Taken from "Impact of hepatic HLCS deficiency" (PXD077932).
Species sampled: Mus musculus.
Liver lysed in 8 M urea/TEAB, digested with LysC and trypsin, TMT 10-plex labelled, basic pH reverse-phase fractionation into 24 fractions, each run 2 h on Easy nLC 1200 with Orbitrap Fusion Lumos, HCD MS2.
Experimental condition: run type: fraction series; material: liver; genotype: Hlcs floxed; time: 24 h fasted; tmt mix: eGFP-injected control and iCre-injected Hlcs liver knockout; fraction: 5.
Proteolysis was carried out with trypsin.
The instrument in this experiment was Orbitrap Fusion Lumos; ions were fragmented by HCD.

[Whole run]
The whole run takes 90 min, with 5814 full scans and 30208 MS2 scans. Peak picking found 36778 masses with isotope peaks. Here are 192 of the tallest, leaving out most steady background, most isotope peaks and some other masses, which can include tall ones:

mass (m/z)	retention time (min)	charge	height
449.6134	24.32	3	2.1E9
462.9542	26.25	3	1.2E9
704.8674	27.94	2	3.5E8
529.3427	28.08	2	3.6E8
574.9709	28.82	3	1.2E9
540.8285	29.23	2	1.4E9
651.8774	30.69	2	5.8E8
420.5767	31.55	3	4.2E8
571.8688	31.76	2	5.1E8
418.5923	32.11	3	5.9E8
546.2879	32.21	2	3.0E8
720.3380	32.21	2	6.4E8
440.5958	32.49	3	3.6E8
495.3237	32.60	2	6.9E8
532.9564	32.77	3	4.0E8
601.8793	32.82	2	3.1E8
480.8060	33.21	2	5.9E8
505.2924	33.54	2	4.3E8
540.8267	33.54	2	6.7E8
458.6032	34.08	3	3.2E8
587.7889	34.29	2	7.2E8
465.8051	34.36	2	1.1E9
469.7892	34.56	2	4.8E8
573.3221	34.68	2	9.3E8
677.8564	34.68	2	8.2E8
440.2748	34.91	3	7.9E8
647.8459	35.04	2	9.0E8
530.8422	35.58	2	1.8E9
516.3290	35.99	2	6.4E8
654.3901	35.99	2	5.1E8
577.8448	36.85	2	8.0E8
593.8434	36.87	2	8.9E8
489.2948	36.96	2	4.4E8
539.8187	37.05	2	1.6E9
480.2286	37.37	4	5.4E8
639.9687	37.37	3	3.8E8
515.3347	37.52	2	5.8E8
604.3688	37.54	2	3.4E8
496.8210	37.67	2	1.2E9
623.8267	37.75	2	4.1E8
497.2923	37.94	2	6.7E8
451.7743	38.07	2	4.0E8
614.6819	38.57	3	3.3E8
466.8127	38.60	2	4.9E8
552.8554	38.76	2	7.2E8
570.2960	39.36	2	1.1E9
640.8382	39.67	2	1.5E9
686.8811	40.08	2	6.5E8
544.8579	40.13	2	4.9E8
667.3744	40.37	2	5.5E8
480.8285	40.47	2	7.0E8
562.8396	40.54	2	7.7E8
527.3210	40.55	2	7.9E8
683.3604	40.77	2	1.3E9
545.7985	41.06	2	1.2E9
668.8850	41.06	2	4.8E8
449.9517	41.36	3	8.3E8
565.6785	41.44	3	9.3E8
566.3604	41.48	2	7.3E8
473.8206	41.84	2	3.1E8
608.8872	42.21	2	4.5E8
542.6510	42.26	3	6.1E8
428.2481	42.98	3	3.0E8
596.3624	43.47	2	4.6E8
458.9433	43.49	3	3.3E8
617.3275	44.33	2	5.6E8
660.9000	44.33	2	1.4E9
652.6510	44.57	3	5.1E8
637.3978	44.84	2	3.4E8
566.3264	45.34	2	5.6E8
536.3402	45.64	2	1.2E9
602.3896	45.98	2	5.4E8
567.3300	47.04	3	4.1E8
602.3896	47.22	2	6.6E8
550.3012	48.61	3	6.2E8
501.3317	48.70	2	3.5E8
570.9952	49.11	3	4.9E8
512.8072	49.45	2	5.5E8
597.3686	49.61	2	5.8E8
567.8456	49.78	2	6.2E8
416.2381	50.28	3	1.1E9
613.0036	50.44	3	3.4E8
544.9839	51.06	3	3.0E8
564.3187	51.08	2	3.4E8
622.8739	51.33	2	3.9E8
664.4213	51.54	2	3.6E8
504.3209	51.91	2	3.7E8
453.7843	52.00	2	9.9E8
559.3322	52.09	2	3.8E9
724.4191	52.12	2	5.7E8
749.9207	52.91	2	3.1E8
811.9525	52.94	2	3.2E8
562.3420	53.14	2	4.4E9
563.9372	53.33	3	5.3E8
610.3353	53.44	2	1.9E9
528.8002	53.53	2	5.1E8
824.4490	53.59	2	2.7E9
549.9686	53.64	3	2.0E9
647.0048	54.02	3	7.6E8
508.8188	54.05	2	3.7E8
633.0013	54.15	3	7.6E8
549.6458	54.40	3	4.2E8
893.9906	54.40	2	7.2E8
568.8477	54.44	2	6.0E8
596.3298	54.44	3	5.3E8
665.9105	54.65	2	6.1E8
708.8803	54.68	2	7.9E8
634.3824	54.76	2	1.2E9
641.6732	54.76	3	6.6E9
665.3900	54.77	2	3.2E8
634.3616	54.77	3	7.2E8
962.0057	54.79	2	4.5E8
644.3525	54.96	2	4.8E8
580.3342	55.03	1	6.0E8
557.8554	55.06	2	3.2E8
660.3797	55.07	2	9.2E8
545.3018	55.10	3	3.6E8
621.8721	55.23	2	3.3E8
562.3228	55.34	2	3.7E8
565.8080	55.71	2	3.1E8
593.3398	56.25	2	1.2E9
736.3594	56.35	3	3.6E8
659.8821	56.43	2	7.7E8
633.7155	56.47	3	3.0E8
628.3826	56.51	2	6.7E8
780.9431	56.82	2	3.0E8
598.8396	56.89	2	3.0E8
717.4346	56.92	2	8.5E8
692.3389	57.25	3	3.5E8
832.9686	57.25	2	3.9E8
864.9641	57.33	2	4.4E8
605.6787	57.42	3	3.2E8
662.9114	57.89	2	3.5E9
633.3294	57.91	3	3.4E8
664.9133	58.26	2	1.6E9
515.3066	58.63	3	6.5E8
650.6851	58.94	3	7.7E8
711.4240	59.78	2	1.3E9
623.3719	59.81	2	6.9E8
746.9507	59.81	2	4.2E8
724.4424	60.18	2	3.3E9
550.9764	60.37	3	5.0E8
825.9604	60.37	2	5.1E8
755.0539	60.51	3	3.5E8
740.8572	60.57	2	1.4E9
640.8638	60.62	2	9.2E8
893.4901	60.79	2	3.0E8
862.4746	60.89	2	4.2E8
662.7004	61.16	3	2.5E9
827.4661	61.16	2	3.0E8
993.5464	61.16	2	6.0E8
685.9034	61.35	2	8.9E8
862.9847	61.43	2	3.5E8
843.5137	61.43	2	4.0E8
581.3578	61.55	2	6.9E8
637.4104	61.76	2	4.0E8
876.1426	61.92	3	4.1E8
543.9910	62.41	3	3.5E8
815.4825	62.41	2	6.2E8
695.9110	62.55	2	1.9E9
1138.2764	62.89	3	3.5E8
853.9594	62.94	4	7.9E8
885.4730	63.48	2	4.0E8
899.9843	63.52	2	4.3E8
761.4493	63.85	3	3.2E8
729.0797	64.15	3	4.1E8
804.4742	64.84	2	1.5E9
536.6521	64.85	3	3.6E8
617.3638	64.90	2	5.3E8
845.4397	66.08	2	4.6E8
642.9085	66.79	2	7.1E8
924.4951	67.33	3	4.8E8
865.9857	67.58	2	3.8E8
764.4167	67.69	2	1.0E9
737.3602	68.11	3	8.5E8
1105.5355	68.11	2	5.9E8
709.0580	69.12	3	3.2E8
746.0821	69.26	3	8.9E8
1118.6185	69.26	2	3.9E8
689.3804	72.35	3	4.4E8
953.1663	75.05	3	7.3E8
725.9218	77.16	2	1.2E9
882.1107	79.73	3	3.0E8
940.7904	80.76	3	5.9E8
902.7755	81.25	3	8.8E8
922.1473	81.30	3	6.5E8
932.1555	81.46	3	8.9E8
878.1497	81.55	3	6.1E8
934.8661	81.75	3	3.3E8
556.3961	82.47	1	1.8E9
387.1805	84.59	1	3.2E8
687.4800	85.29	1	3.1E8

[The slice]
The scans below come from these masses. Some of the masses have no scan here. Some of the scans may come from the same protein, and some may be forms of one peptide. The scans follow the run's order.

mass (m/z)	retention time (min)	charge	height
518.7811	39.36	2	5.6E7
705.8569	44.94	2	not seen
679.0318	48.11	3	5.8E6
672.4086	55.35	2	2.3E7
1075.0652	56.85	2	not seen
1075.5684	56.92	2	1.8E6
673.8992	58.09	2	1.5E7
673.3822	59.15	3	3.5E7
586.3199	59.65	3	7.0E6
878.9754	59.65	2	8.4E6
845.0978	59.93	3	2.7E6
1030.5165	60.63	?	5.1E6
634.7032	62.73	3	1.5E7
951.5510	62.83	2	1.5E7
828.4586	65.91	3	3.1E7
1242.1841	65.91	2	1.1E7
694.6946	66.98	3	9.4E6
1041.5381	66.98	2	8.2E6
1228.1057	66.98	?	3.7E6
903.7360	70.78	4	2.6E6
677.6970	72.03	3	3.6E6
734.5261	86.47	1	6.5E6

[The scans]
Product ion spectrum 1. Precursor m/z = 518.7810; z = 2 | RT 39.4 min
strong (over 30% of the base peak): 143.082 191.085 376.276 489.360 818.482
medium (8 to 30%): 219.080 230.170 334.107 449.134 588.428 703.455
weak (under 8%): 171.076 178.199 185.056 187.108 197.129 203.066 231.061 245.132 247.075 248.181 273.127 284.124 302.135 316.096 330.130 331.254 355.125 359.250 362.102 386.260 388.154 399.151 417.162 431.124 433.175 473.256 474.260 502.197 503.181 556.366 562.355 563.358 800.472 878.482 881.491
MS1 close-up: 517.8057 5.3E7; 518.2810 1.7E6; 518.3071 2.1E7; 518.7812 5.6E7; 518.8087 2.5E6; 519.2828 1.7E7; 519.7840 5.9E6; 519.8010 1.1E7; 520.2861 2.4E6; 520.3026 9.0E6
Top hit: SMDDVIK(tmt), 98%
Annotation: 489.360 [y2]; 376.276 [y1]; 191.085 [a2]; 818.482 [y5]; 588.428 [y3]; 703.455 [y4]; 219.080 [b2]; 230.170 [cleaved tag]; 449.134 [b4]; 334.107 [b3]; 231.061 [int DD]; 362.102 [int MDD]; 247.075 [int MD]; 330.130 [int DDV]; 800.472 [y5-H2O]; 431.124 [b4-H2O]; 203.066 [int DD-CO]; 359.250 [y1-NH3]; 316.096 [b3-H2O]

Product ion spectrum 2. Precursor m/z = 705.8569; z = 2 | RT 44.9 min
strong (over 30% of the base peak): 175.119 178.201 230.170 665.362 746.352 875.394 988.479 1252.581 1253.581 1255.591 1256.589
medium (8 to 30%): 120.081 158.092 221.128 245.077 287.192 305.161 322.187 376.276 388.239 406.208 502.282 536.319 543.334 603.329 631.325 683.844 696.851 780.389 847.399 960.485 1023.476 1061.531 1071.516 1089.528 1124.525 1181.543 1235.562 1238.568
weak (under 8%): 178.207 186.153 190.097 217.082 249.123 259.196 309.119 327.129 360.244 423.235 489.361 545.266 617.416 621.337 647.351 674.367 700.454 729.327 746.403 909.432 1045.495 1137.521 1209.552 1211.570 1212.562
Top hit: (tmt)-GTNEDELTFR, 99%
Annotation: 875.394 [b6]; 746.352 [b5]; 665.362 [y5]; 175.119 [y1]; 230.170 [cleaved tag]; 988.479 [b7]; 536.319 [y4]; 1071.516 [b8-H2O]; 1089.528 [b8]; 120.081 [imm(F)]; 847.399 [a6]; 305.161 [y2-NH3]; 631.325 [b4]; 780.389 [y6]; 696.851 [parent-H2O(2+)]; 221.128 [int TF-CO]; 502.282 [b3]; 960.485 [a7]; 322.187 [y2]; 158.092 [y1-NH3]; 1061.531 [a8]; 287.192 [b1]; 1023.476 [y8]; 1124.525 [y9]; 245.077 [int ED]; 406.208 [y3-NH3]; 603.329 [a4]; 388.239 [b2]; 909.432 [y7]; 647.351 [y5-H2O]; 360.244 [a2]; 423.235 [y3]; 249.123 [int TF]; 217.082 [int ED-CO]; 259.196 [a1]; 729.327 [b5-NH3]

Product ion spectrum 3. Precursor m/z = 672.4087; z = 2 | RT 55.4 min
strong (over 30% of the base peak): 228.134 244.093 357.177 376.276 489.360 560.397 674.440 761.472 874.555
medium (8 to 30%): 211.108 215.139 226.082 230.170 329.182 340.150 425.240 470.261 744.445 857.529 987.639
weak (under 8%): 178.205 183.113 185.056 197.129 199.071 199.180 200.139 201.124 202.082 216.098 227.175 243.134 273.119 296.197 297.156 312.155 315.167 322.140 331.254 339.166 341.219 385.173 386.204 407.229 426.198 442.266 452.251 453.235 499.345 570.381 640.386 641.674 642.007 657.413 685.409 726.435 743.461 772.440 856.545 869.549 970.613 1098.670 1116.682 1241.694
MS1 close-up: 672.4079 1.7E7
Top hit: INEILSNALK(tmt), 99%
Annotation: 761.472 [y5]; 357.177 [b3]; 874.555 [y6]; 376.276 [y1]; 228.134 [b2]; 489.360 [y2]; 244.093 [int NE]; 560.397 [y3]; 674.440 [y4]; 230.170 [cleaved tag]; 340.150 [b3-NH3]; 987.639 [y7]; 211.108 [b2-NH3]; 857.529 [y6-NH3]; 744.445 [y5-NH3]; 226.082 [int NE-H2O]; 470.261 [b4]; 329.182 [a3]; 215.139 [int EI-CO]; 1116.682 [y8]; 339.166 [b3-H2O]; 273.119 [int SNA]; 216.098 [int NE-CO]; 183.113 [int LS-H2O]; 657.413 [y4-NH3]; 200.139 [a2]; 442.266 [a4]; 856.545 [y6-H2O]; 243.134 [int EI]; 743.461 [y5-H2O]; 199.180 [int IL-CO]; 453.235 [b4-NH3]; 227.175 [int IL]; 386.204 [int LSNA]; 202.082 [int SN]; 315.167 [int LSN]; 970.613 [y7-NH3]; 201.124 [int LS]; 297.156 [int LSN-H2O]; 1098.670 [y8-H2O]; 452.251 [b4-H2O]

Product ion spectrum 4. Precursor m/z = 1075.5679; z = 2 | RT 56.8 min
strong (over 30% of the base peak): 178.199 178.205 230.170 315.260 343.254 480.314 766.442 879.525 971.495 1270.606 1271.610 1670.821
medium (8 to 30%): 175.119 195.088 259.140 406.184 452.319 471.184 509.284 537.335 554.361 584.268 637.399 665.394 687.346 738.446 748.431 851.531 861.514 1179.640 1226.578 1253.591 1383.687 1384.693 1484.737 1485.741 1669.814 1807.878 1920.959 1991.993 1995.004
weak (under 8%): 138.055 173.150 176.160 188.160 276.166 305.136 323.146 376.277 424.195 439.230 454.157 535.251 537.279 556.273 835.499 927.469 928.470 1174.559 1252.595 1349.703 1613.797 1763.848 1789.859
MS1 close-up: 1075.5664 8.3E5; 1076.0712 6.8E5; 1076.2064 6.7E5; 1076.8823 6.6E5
Top hit: (tmt)-IHGQTIPSDGNIFTYTR as its M+1 isotope, 99%
Annotation: 230.170 [cleaved tag]; 1271.610 [y11 M+1]; 971.495 [y8]; 1270.606 [y11]; 343.254 [b1]; 315.260 [a1]; 1670.821 [y15 M+1]; 879.525 [b6]; 480.314 [b2]; 766.442 [b5]; 665.394 [b4]; 175.119 [y1]; 1485.741 [y13 M+1]; 1384.693 [y12 M+1]; 851.531 [a6]; 537.335 [b3]; 1669.814 [y15]; 471.184 [int PSDGN]; 452.319 [a2]; 584.268 [int PSDGNI]; 748.431 [b5-H2O]; 1484.737 [y13]; 1253.591 [y11-NH3]; 738.446 [a5]; 1383.687 [y12]; 195.088 [int HG]; 861.514 [b6-H2O]; 687.346 [y5]; 259.140 [y2-NH3]; 637.399 [a4]; 323.146 [int HGQ]; 1349.703 [b11]; 424.195 [int HGQT]; 276.166 [y2]; 535.251 [y9-NH3(2+)]; 1252.595 [y11-H2O]; 439.230 [y3]; 1789.859 [y16-NH3]

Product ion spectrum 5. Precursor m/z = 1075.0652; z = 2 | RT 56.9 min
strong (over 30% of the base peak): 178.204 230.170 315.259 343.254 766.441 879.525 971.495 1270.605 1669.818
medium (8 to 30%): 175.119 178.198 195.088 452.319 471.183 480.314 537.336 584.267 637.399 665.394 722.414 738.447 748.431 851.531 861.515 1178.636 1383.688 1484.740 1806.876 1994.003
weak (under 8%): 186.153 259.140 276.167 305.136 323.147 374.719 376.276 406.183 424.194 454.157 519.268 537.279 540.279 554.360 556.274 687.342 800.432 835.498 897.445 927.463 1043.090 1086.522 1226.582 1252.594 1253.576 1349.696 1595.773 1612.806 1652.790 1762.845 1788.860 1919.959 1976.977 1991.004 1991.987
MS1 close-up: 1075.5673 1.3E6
Top hit: (tmt)-IHGQTIPSDGNIFTYTR, 99%
Annotation: 971.495 [y8]; 1270.605 [y11]; 230.170 [cleaved tag]; 315.259 [a1]; 343.254 [b1]; 879.525 [b6]; 1669.818 [y15]; 766.441 [b5]; 480.314 [b2]; 1806.876 [y16]; 665.394 [b4]; 748.431 [b5-H2O]; 1484.740 [y13]; 1383.688 [y12]; 851.531 [a6]; 471.183 [int PSDGN]; 175.119 [y1]; 452.319 [a2]; 637.399 [a4]; 738.447 [a5]; 537.336 [b3]; 1178.636 [b9]; 861.515 [b6-H2O]; 195.088 [int HG]; 584.267 [int PSDGNI]; 1086.522 [y9]; 1349.696 [b11]; 540.279 [y4]; 323.147 [int HGQ]; 1252.594 [y11-H2O]; 1253.576 [y11-NH3]; 687.342 [y5]; 259.140 [y2-NH3]; 800.432 [y6]; 424.194 [int HGQT]; 1595.773 [y14-NH3]; 1652.790 [y15-NH3]; 276.167 [y2]; 1612.806 [y14]; 1788.860 [y16-H2O]; 897.445 [y7-NH3]

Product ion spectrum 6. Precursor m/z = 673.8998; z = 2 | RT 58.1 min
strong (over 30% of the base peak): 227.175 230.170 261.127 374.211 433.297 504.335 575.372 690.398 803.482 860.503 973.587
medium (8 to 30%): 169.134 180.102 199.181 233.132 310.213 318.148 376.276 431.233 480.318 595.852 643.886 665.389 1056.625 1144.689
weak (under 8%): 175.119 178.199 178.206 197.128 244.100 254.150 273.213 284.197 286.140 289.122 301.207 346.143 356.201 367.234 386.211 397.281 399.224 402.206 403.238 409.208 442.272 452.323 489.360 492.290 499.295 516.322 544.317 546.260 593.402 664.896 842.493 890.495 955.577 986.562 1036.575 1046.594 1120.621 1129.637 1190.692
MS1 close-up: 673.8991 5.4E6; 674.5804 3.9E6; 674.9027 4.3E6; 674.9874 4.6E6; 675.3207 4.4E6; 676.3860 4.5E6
Top hit: ILM(ox)LGLDAAGK(tmt), 99%
Annotation: 860.503 [y7]; 575.372 [y4]; 690.398 [y5]; 433.297 [y2]; 504.335 [y3]; 973.587 [y8]; 261.127 [int LM(ox)]; 230.170 [cleaved tag]; 374.211 [b3]; 803.482 [y6]; 227.175 [b2]; 376.276 [y1]; 233.132 [int LM(ox)-CO]; 199.181 [a2]; 318.148 [int M(ox)LG]; 431.233 [int LM(ox)LG]; 1056.625 [y9-CH4SO]; 310.213 [b3-CH4SO]; 665.389 [parent-NH3(2+)]; 480.318 [b5-CH4SO]; 284.197 [int LGL]; 842.493 [y7-H2O]; 544.317 [b5]; 664.896 [parent-H2O(2+)]; 516.322 [a5]; 955.577 [y8-H2O]; 286.140 [int GLD]; 356.201 [b3-H2O]; 593.402 [b6-CH4SO]; 399.224 [int LGLD]; 1120.621 [y9]

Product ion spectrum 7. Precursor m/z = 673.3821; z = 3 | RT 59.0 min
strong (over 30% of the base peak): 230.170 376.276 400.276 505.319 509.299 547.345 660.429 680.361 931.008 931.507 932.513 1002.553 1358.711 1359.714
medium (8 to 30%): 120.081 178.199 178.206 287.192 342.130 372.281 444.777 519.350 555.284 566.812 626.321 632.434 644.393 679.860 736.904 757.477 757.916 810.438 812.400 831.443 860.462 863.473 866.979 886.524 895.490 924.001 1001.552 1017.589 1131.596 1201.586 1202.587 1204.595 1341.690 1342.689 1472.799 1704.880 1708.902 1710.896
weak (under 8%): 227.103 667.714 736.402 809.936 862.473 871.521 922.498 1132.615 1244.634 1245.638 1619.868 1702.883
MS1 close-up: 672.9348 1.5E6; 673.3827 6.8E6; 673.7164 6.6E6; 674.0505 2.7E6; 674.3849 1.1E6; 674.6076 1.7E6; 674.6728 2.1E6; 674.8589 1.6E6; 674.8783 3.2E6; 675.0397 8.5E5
Top hit: (tmt)-GLFLPEDENLREK(tmt), 99%
Annotation: 547.345 [b3]; 660.429 [b4]; 230.170 [cleaved tag]; 1358.711 [y9]; 509.299 [y6(2+)]; 400.276 [b2]; 505.319 [y2]; 376.276 [y1]; 1002.553 [b7 M+1]; 679.860 [y9(2+)]; 1001.552 [b7]; 372.281 [a2]; 287.192 [b1]; 519.350 [a3]; 120.081 [imm(F)]; 644.393 [y3-NH3]; 632.434 [a4]; 566.812 [y7(2+)]; 444.777 [y5(2+)]; 342.130 [int PED]; 1342.689 [y9-NH3 M+1]; 1017.589 [y6]; 886.524 [b6]; 757.477 [b5]; 1341.690 [y9-NH3]; 1245.638 [b9 M+1]; 871.521 [y5-NH3]; 227.103 [int PE]; 1132.615 [y7]; 736.402 [y10(2+)]; 809.936 [y11(2+)]; 1244.634 [b9]

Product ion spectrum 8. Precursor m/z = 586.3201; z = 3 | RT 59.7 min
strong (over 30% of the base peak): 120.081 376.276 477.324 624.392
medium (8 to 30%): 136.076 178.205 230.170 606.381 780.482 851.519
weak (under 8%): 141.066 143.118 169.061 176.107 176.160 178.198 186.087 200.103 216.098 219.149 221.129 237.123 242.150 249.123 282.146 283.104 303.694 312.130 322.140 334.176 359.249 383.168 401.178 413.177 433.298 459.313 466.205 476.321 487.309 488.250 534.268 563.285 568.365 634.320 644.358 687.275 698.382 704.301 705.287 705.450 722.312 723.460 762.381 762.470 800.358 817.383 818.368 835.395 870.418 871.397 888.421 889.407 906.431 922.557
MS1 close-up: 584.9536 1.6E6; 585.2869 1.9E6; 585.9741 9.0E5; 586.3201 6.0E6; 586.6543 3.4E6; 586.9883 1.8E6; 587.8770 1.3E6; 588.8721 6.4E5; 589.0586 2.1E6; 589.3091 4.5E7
Top hit: ANNTTYGLAAGVFTK(tmt), 99%
Annotation: 624.392 [y3]; 477.324 [y2]; 376.276 [y1]; 120.081 [imm(F)]; 230.170 [cleaved tag]; 780.482 [y5]; 606.381 [y3-H2O]; 851.519 [y6]; 136.076 [imm(Y)]; 186.087 [b2]; 818.368 [b8-NH3]; 723.460 [y4]; 221.129 [int FT-CO]; 817.383 [b8-H2O]; 169.061 [b2-NH3]; 835.395 [b8]; 704.301 [b7-H2O]; 722.312 [b7]; 889.407 [b9-NH3]; 200.103 [int AAG]; 249.123 [int FT]; 216.098 [int NT]; 705.287 [b7-NH3]; 906.431 [b9]; 322.140 [int TYG]; 303.694 [y3-H2O(2+)]; 459.313 [y2-H2O]; 922.557 [y7]; 762.470 [y5-H2O]; 242.150 [int GLA]; 888.421 [b9-H2O]; 359.249 [y1-NH3]; 401.178 [b4]; 705.450 [y4-H2O]; 283.104 [b3-NH3]; 334.176 [int YGL]; 383.168 [b4-H2O]

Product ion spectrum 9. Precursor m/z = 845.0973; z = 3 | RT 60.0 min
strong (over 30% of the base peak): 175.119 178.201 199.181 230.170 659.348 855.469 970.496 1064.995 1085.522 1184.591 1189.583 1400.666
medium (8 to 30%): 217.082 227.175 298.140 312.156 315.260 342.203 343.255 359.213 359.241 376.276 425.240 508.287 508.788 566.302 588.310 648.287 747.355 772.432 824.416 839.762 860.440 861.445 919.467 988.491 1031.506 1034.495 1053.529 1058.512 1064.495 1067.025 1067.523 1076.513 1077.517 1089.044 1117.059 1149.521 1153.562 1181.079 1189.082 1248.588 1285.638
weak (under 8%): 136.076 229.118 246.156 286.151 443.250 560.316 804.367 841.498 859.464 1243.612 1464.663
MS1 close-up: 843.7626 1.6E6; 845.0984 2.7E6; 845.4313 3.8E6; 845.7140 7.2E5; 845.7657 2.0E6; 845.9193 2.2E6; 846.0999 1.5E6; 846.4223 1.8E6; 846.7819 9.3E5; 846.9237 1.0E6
Top hit: (tmt)-EC(cam)EVLSEVVEDREAVSAVQR, 90%
Annotation: 230.170 [cleaved tag]; 175.119 [y1]; 747.355 [b4]; 648.287 [b3]; 1077.517 [b7 M+1]; 508.788 [y9(2+) M+1]; 1076.513 [b7]; 508.287 [y9(2+)]; 359.213 [b1]; 1058.512 [b7-H2O]; 861.445 [b5 M+1]; 860.440 [b5]; 859.464 [y8]; 286.151 [y2-NH3]; 560.316 [y5]

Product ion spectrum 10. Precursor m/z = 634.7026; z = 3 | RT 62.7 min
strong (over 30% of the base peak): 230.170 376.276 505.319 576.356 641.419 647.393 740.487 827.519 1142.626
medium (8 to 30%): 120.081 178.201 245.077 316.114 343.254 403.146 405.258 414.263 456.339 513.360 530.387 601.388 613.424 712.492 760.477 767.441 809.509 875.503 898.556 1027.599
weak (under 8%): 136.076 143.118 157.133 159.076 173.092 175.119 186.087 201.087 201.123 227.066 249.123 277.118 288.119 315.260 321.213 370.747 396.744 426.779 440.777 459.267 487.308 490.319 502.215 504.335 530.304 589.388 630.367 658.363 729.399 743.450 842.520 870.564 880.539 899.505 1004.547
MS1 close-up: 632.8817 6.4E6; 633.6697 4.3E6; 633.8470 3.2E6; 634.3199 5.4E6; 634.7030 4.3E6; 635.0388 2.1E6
Top hit: (tmt)-LLGQVSAEDLAAEK(tmt), 99%
Annotation: 641.419 [b4]; 576.356 [y3]; 1142.626 [b9]; 376.276 [y1]; 647.393 [y4]; 740.487 [b5]; 505.319 [y2]; 827.519 [b6]; 230.170 [cleaved tag]; 456.339 [b2]; 513.360 [b3]; 809.509 [b6-H2O]; 613.424 [a4]; 343.254 [b1]; 898.556 [b7]; 403.146 [int SAED]; 712.492 [a5]; 875.503 [y6]; 316.114 [int AED]; 760.477 [y5]; 245.077 [int ED]; 1027.599 [b8]; 201.087 [int AE]; 159.076 [int SA]; 487.308 [y2-H2O]; 743.450 [y5-NH3]; 315.260 [a1]; 227.066 [int ED-H2O]; 880.539 [b7-H2O]; 630.367 [y4-NH3]; 1004.547 [y7]; 288.119 [int SAE]; 173.092 [int AE-CO]; 186.087 [int GQ]; 870.564 [a7]

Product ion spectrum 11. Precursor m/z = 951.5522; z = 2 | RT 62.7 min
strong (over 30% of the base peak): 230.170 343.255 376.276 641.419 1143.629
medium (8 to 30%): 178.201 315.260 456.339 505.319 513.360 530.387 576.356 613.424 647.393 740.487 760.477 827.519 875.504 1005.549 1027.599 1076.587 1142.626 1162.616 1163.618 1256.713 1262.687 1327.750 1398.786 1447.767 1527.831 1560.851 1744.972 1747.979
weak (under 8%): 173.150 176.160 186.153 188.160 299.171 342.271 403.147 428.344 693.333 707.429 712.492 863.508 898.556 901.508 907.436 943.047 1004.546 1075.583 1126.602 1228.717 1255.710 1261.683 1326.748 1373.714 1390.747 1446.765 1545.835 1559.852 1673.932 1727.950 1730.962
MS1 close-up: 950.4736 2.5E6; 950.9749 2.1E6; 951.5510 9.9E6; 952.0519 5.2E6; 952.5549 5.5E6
The same neutral mass as scan 10, in a different charge state and at about the same time. Recurring here: scan 10's b9, y1, y2, y3, y4, y5, y6 and y7.
Top hit: (tmt)-LLGQVSAEDLAAEK(tmt), 99%
Annotation: 230.170 [cleaved tag]; 343.255 [b1]; 641.419 [b4]; 376.276 [y1]; 760.477 [y5]; 315.260 [a1]; 576.356 [y3]; 1163.618 [y9 M+1]; 456.339 [b2]; 1142.626 [b9]; 1162.616 [y9]; 505.319 [y2]; 513.360 [b3]; 740.487 [b5]; 647.393 [y4]; 613.424 [a4]; 827.519 [b6]; 875.504 [y6]; 1027.599 [b8]; 943.047 [parent-NH3(2+)]; 1255.710 [b10]; 1326.748 [b11]; 428.344 [a2]; 712.492 [a5]; 898.556 [b7]; 1075.583 [y8]; 1446.765 [y12]; 1261.683 [y10]; 1004.546 [y7]; 299.171 [int LGQ]; 403.147 [int SAED]; 1559.852 [y13]

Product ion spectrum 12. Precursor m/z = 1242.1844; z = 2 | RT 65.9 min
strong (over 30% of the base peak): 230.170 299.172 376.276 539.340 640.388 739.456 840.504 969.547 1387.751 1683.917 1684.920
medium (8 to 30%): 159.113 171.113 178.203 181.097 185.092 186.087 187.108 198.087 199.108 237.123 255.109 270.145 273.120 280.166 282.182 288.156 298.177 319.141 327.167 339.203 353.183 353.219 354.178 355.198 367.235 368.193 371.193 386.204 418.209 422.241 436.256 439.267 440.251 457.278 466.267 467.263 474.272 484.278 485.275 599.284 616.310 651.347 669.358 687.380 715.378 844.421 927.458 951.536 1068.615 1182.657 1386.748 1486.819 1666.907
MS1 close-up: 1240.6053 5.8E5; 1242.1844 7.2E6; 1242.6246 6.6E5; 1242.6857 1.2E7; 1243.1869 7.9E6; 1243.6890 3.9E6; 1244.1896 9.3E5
Top hit: LGQSVTTIPTVGFNVETVTYK(tmt), 99%
Annotation: 640.388 [y3]; 376.276 [y1]; 840.504 [y5]; 539.340 [y2]; 969.547 [y6]; 1683.917 [y13]; 739.456 [y4]; 230.170 [cleaved tag]; 1387.751 [y10 M+1]; 299.172 [b3]; 298.177 [int PTV]; 1386.748 [y10]; 255.109 [int GQS-H2O]; 368.193 [b4-H2O]; 616.310 [int PTVGFN]; 1182.657 [y8]; 1068.615 [y7]; 187.108 [int SV]; 280.166 [int PTV-H2O]; 355.198 [int PTVG]; 270.145 [int SVT-H2O]; 418.209 [int VGFN]; 467.263 [b5-H2O]; 171.113 [b2]; 273.120 [int GQS]; 319.141 [int GFN]; 186.087 [int GQ]; 181.097 [int PT-H2O]; 386.204 [b4]; 669.358 [b7-H2O]; 159.113 [int SV-CO]; 457.278 [a5]; 288.156 [int SVT]; 951.536 [y6-H2O]; 485.275 [b5]; 199.108 [int PT]

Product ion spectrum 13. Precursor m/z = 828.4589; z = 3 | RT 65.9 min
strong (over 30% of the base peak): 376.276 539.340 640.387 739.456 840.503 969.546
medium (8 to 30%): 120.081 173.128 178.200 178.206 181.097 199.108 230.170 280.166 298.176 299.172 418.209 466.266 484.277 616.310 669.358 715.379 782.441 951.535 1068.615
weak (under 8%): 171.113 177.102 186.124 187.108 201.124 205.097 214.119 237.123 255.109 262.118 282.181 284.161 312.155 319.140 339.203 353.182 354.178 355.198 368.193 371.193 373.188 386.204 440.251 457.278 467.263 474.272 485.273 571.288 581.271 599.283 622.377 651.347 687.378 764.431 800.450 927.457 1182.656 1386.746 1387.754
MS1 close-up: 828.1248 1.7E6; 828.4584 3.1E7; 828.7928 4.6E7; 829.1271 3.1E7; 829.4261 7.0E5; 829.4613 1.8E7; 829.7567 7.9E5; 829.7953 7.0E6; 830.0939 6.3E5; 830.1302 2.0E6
Same neutral mass as scan 12, in a different charge state and at about the same time. The peaks in common include scan 12's y2, y3, y4, y5, y6, y7, y8 and y10.
Top hit: LGQSVTTIPTVGFNVETVTYK(tmt), 99%
Annotation: 640.387 [y3]; 539.340 [y2]; 376.276 [y1]; 969.546 [y6]; 840.503 [y5]; 739.456 [y4]; 230.170 [cleaved tag]; 120.081 [imm(F)]; 616.310 [int PTVGFN]; 298.176 [int PTV]; 280.166 [int PTV-H2O]; 951.535 [y6-H2O]; 299.172 [b3]; 1068.615 [y7]; 181.097 [int PT-H2O]; 418.209 [int VGFN]; 173.128 [int VT-CO]; 199.108 [int PT]; 782.441 [b8-H2O]; 669.358 [b7-H2O]; 319.140 [int GFN]; 355.198 [int PTVG]; 1182.656 [y8]; 201.124 [int VT]; 368.193 [b4-H2O]; 171.113 [b2]; 186.124 [int NV-CO]; 177.102 [int GF-CO]; 262.118 [int FN]; 1387.754 [y10 M+1]; 467.263 [b5-H2O]; 214.119 [int NV]; 485.273 [b5]; 205.097 [int GF]; 800.450 [b8]; 622.377 [y3-H2O]; 386.204 [b4]; 1386.746 [y10]; 187.108 [int SV]; 457.278 [a5]

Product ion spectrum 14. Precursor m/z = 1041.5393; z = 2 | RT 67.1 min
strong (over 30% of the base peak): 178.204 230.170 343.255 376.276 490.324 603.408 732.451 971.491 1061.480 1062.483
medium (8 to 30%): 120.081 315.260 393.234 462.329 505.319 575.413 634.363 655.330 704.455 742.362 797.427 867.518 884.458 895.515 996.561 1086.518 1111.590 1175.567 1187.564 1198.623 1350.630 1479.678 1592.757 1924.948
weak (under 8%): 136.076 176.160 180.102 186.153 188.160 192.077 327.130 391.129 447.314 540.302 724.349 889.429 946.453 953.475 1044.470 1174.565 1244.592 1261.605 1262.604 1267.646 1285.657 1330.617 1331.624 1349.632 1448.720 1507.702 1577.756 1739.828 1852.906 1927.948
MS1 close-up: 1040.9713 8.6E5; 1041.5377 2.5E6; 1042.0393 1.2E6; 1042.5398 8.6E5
Top hit: (tmt)-LFLEYTDSSYEEK(tmt), 99%
Annotation: 230.170 [cleaved tag]; 490.324 [b2]; 732.451 [b4]; 343.255 [b1]; 376.276 [y1]; 603.408 [b3]; 971.491 [y6]; 315.260 [a1]; 1111.590 [b7]; 1350.630 [y9]; 505.319 [y2]; 1479.678 [y10]; 1187.564 [y8]; 895.515 [b5]; 1086.518 [y7]; 797.427 [y4]; 634.363 [y3]; 884.458 [y5]; 704.455 [a4]; 462.329 [a2]; 575.413 [a3]; 120.081 [imm(F)]; 1198.623 [b8]; 996.561 [b6]; 867.518 [a5]; 1592.757 [y11]; 136.076 [imm(Y)]; 1285.657 [b9]; 1577.756 [b11]; 1739.828 [y12]; 1267.646 [b9-H2O]; 1448.720 [b10]; 953.475 [y6-H2O]

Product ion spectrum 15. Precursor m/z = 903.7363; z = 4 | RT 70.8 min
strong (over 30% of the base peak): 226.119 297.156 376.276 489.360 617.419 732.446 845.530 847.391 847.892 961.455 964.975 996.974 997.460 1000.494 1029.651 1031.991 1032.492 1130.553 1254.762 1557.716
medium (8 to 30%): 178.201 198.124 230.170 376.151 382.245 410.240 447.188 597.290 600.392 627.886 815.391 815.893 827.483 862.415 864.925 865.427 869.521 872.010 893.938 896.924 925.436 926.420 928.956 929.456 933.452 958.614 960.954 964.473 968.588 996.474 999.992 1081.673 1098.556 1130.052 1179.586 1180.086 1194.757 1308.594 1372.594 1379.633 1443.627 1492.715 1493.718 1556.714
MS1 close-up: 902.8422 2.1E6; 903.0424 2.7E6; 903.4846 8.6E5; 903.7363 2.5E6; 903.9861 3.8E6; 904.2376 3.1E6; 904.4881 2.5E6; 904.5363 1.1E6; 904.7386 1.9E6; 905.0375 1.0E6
Top hit: (tmt)-M(ox)GYAEEAPYDAIHVGAAAPVVPQALIDQLK(tmt), 99%
Annotation: 732.446 [y4]; 1032.492 [b18(2+) M+1]; 376.276 [y1]; 297.156 [int PQA]; 226.119 [int PQ]; 845.530 [y5]; 996.974 [b17(2+) M+1]; 997.460 [b7]; 617.419 [y3]; 1031.991 [b18(2+)]; 489.360 [y2]; 961.455 [b16(2+) M+1]; 847.892 [b13(2+) M+1]; 1557.716 [b12 M+1]; 1029.651 [y7]; 847.391 [b13(2+)]; 1254.762 [y9]; 1556.714 [b12]; 960.954 [b16(2+)]; 958.614 [y6]; 410.240 [int PQAL]; 996.474 [b17(2+)]; 933.452 [b7-CH4SO]; 896.924 [b14(2+)]; 230.170 [cleaved tag]; 600.392 [y3-NH3]; 1493.718 [b12-CH4SO M+1]; 925.436 [b15(2+)]; 1180.086 [b21(2+) M+1]; 1492.715 [b12-CH4SO]; 926.420 [b6]; 376.151 [int PYD]; 1443.627 [b11]; 862.415 [b6-CH4SO]; 1379.633 [b11-CH4SO]; 1372.594 [b10]; 447.188 [int APYD]; 597.290 [b3]; 1308.594 [b10-CH4SO]; 1130.052 [b20(2+)]; 627.886 [y9(2+)]; 198.124 [int PQ-CO]; 1179.586 [b21(2+)]

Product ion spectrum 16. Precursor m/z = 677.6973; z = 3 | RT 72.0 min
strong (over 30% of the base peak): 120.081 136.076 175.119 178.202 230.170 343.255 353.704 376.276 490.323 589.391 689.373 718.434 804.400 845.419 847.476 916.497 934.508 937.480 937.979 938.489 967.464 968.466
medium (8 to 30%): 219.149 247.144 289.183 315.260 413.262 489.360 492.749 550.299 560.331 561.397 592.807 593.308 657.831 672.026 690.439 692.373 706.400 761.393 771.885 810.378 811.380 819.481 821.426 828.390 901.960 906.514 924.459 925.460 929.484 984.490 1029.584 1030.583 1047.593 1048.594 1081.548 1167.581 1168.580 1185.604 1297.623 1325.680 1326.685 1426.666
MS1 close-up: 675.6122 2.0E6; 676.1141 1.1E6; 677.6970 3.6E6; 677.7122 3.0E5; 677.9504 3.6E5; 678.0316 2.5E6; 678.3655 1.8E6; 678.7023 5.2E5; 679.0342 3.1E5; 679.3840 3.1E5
Top hit: (tmt)-LFVEESIYDEFVRR, 99%
Annotation: 175.119 [y1]; 847.476 [b5]; 718.434 [b4]; 934.508 [b6]; 589.391 [b3]; 490.323 [b2]; 353.704 [y5(2+)]; 230.170 [cleaved tag]; 120.081 [imm(F)]; 136.076 [imm(Y)]; 968.466 [y7-NH3 M+1]; 967.464 [y7-NH3]; 343.255 [b1]; 916.497 [b6-H2O]; 804.400 [y6-NH3]; 689.373 [y5-NH3]; 315.260 [a1]; 706.400 [y5]; 219.149 [int FV-CO]; 289.183 [y4(2+)]; 984.490 [y7]; 560.331 [y4-NH3]; 413.262 [y3-NH3]; 906.514 [a6]; 1030.583 [b7-H2O M+1]; 592.807 [y9(2+)]; 690.439 [a4]; 821.426 [y6]; 1168.580 [y9-NH3 M+1]; 819.481 [a5]; 1167.581 [y9-NH3]; 672.026 [parent-NH3(3+)]; 1029.584 [b7-H2O]; 1048.594 [b7 M+1]; 1325.680 [b9]; 247.144 [int FV]; 492.749 [y7(2+)]; 561.397 [a3]; 1047.593 [b7]

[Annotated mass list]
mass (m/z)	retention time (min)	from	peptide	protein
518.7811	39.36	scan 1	SMDDVIK(tmt)	Aldh1a7
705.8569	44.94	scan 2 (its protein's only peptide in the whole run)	(tmt)-GTNEDELTFR	Cd2ap (rests on one peptide)
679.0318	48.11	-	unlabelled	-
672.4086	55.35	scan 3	INEILSNALK(tmt)	Hnrnpm
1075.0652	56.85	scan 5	(tmt)-IHGQTIPSDGNIFTYTR	Aldh1a7
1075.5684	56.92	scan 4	(tmt)-IHGQTIPSDGNIFTYTR as its M+1 isotope	Aldh1a7
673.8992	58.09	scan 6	ILM(ox)LGLDAAGK(tmt)	Arf6
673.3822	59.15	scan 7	(tmt)-GLFLPEDENLREK(tmt)	Asph
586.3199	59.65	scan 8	ANNTTYGLAAGVFTK(tmt)	Aldh1a7
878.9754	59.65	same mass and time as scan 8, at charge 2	ANNTTYGLAAGVFTK(tmt)	Aldh1a7
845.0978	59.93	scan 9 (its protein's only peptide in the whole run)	(tmt)-EC(cam)EVLSEVVEDREAVSAVQR	Sdsl (rests on one peptide)
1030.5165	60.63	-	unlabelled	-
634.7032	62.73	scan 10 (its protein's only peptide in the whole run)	(tmt)-LLGQVSAEDLAAEK(tmt)	Blvra (rests on one peptide)
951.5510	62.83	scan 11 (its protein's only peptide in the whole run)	(tmt)-LLGQVSAEDLAAEK(tmt)	Blvra (rests on one peptide)
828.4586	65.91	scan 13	LGQSVTTIPTVGFNVETVTYK(tmt)	Arf6
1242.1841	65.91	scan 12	LGQSVTTIPTVGFNVETVTYK(tmt)	Arf6
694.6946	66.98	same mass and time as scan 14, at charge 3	(tmt)-LFLEYTDSSYEEK(tmt)	Gstm7
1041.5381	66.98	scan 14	(tmt)-LFLEYTDSSYEEK(tmt)	Gstm7
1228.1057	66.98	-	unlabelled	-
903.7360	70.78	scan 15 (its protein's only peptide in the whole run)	(tmt)-M(ox)GYAEEAPYDAIHVGAAAPVVPQALIDQLK(tmt)	Pcmt1 (rests on one peptide)
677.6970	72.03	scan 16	(tmt)-LFVEESIYDEFVRR	Aldh1a7
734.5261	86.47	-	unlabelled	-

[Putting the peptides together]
- Scans 1, 4, 5, 8 and 16: 4 peptides of Aldehyde dehydrogenase, cytosolic 1 (Aldh1a7, O35945). These scans cover residues 140-156, 309-322, 413-419 and 421-435 of its 501 residues.
- Scans 6, 12 and 13: 2 peptides of ADP-ribosylation factor 6 (Arf6, P62331). These scans cover residues 16-26 and 35-55 of its 175 residues.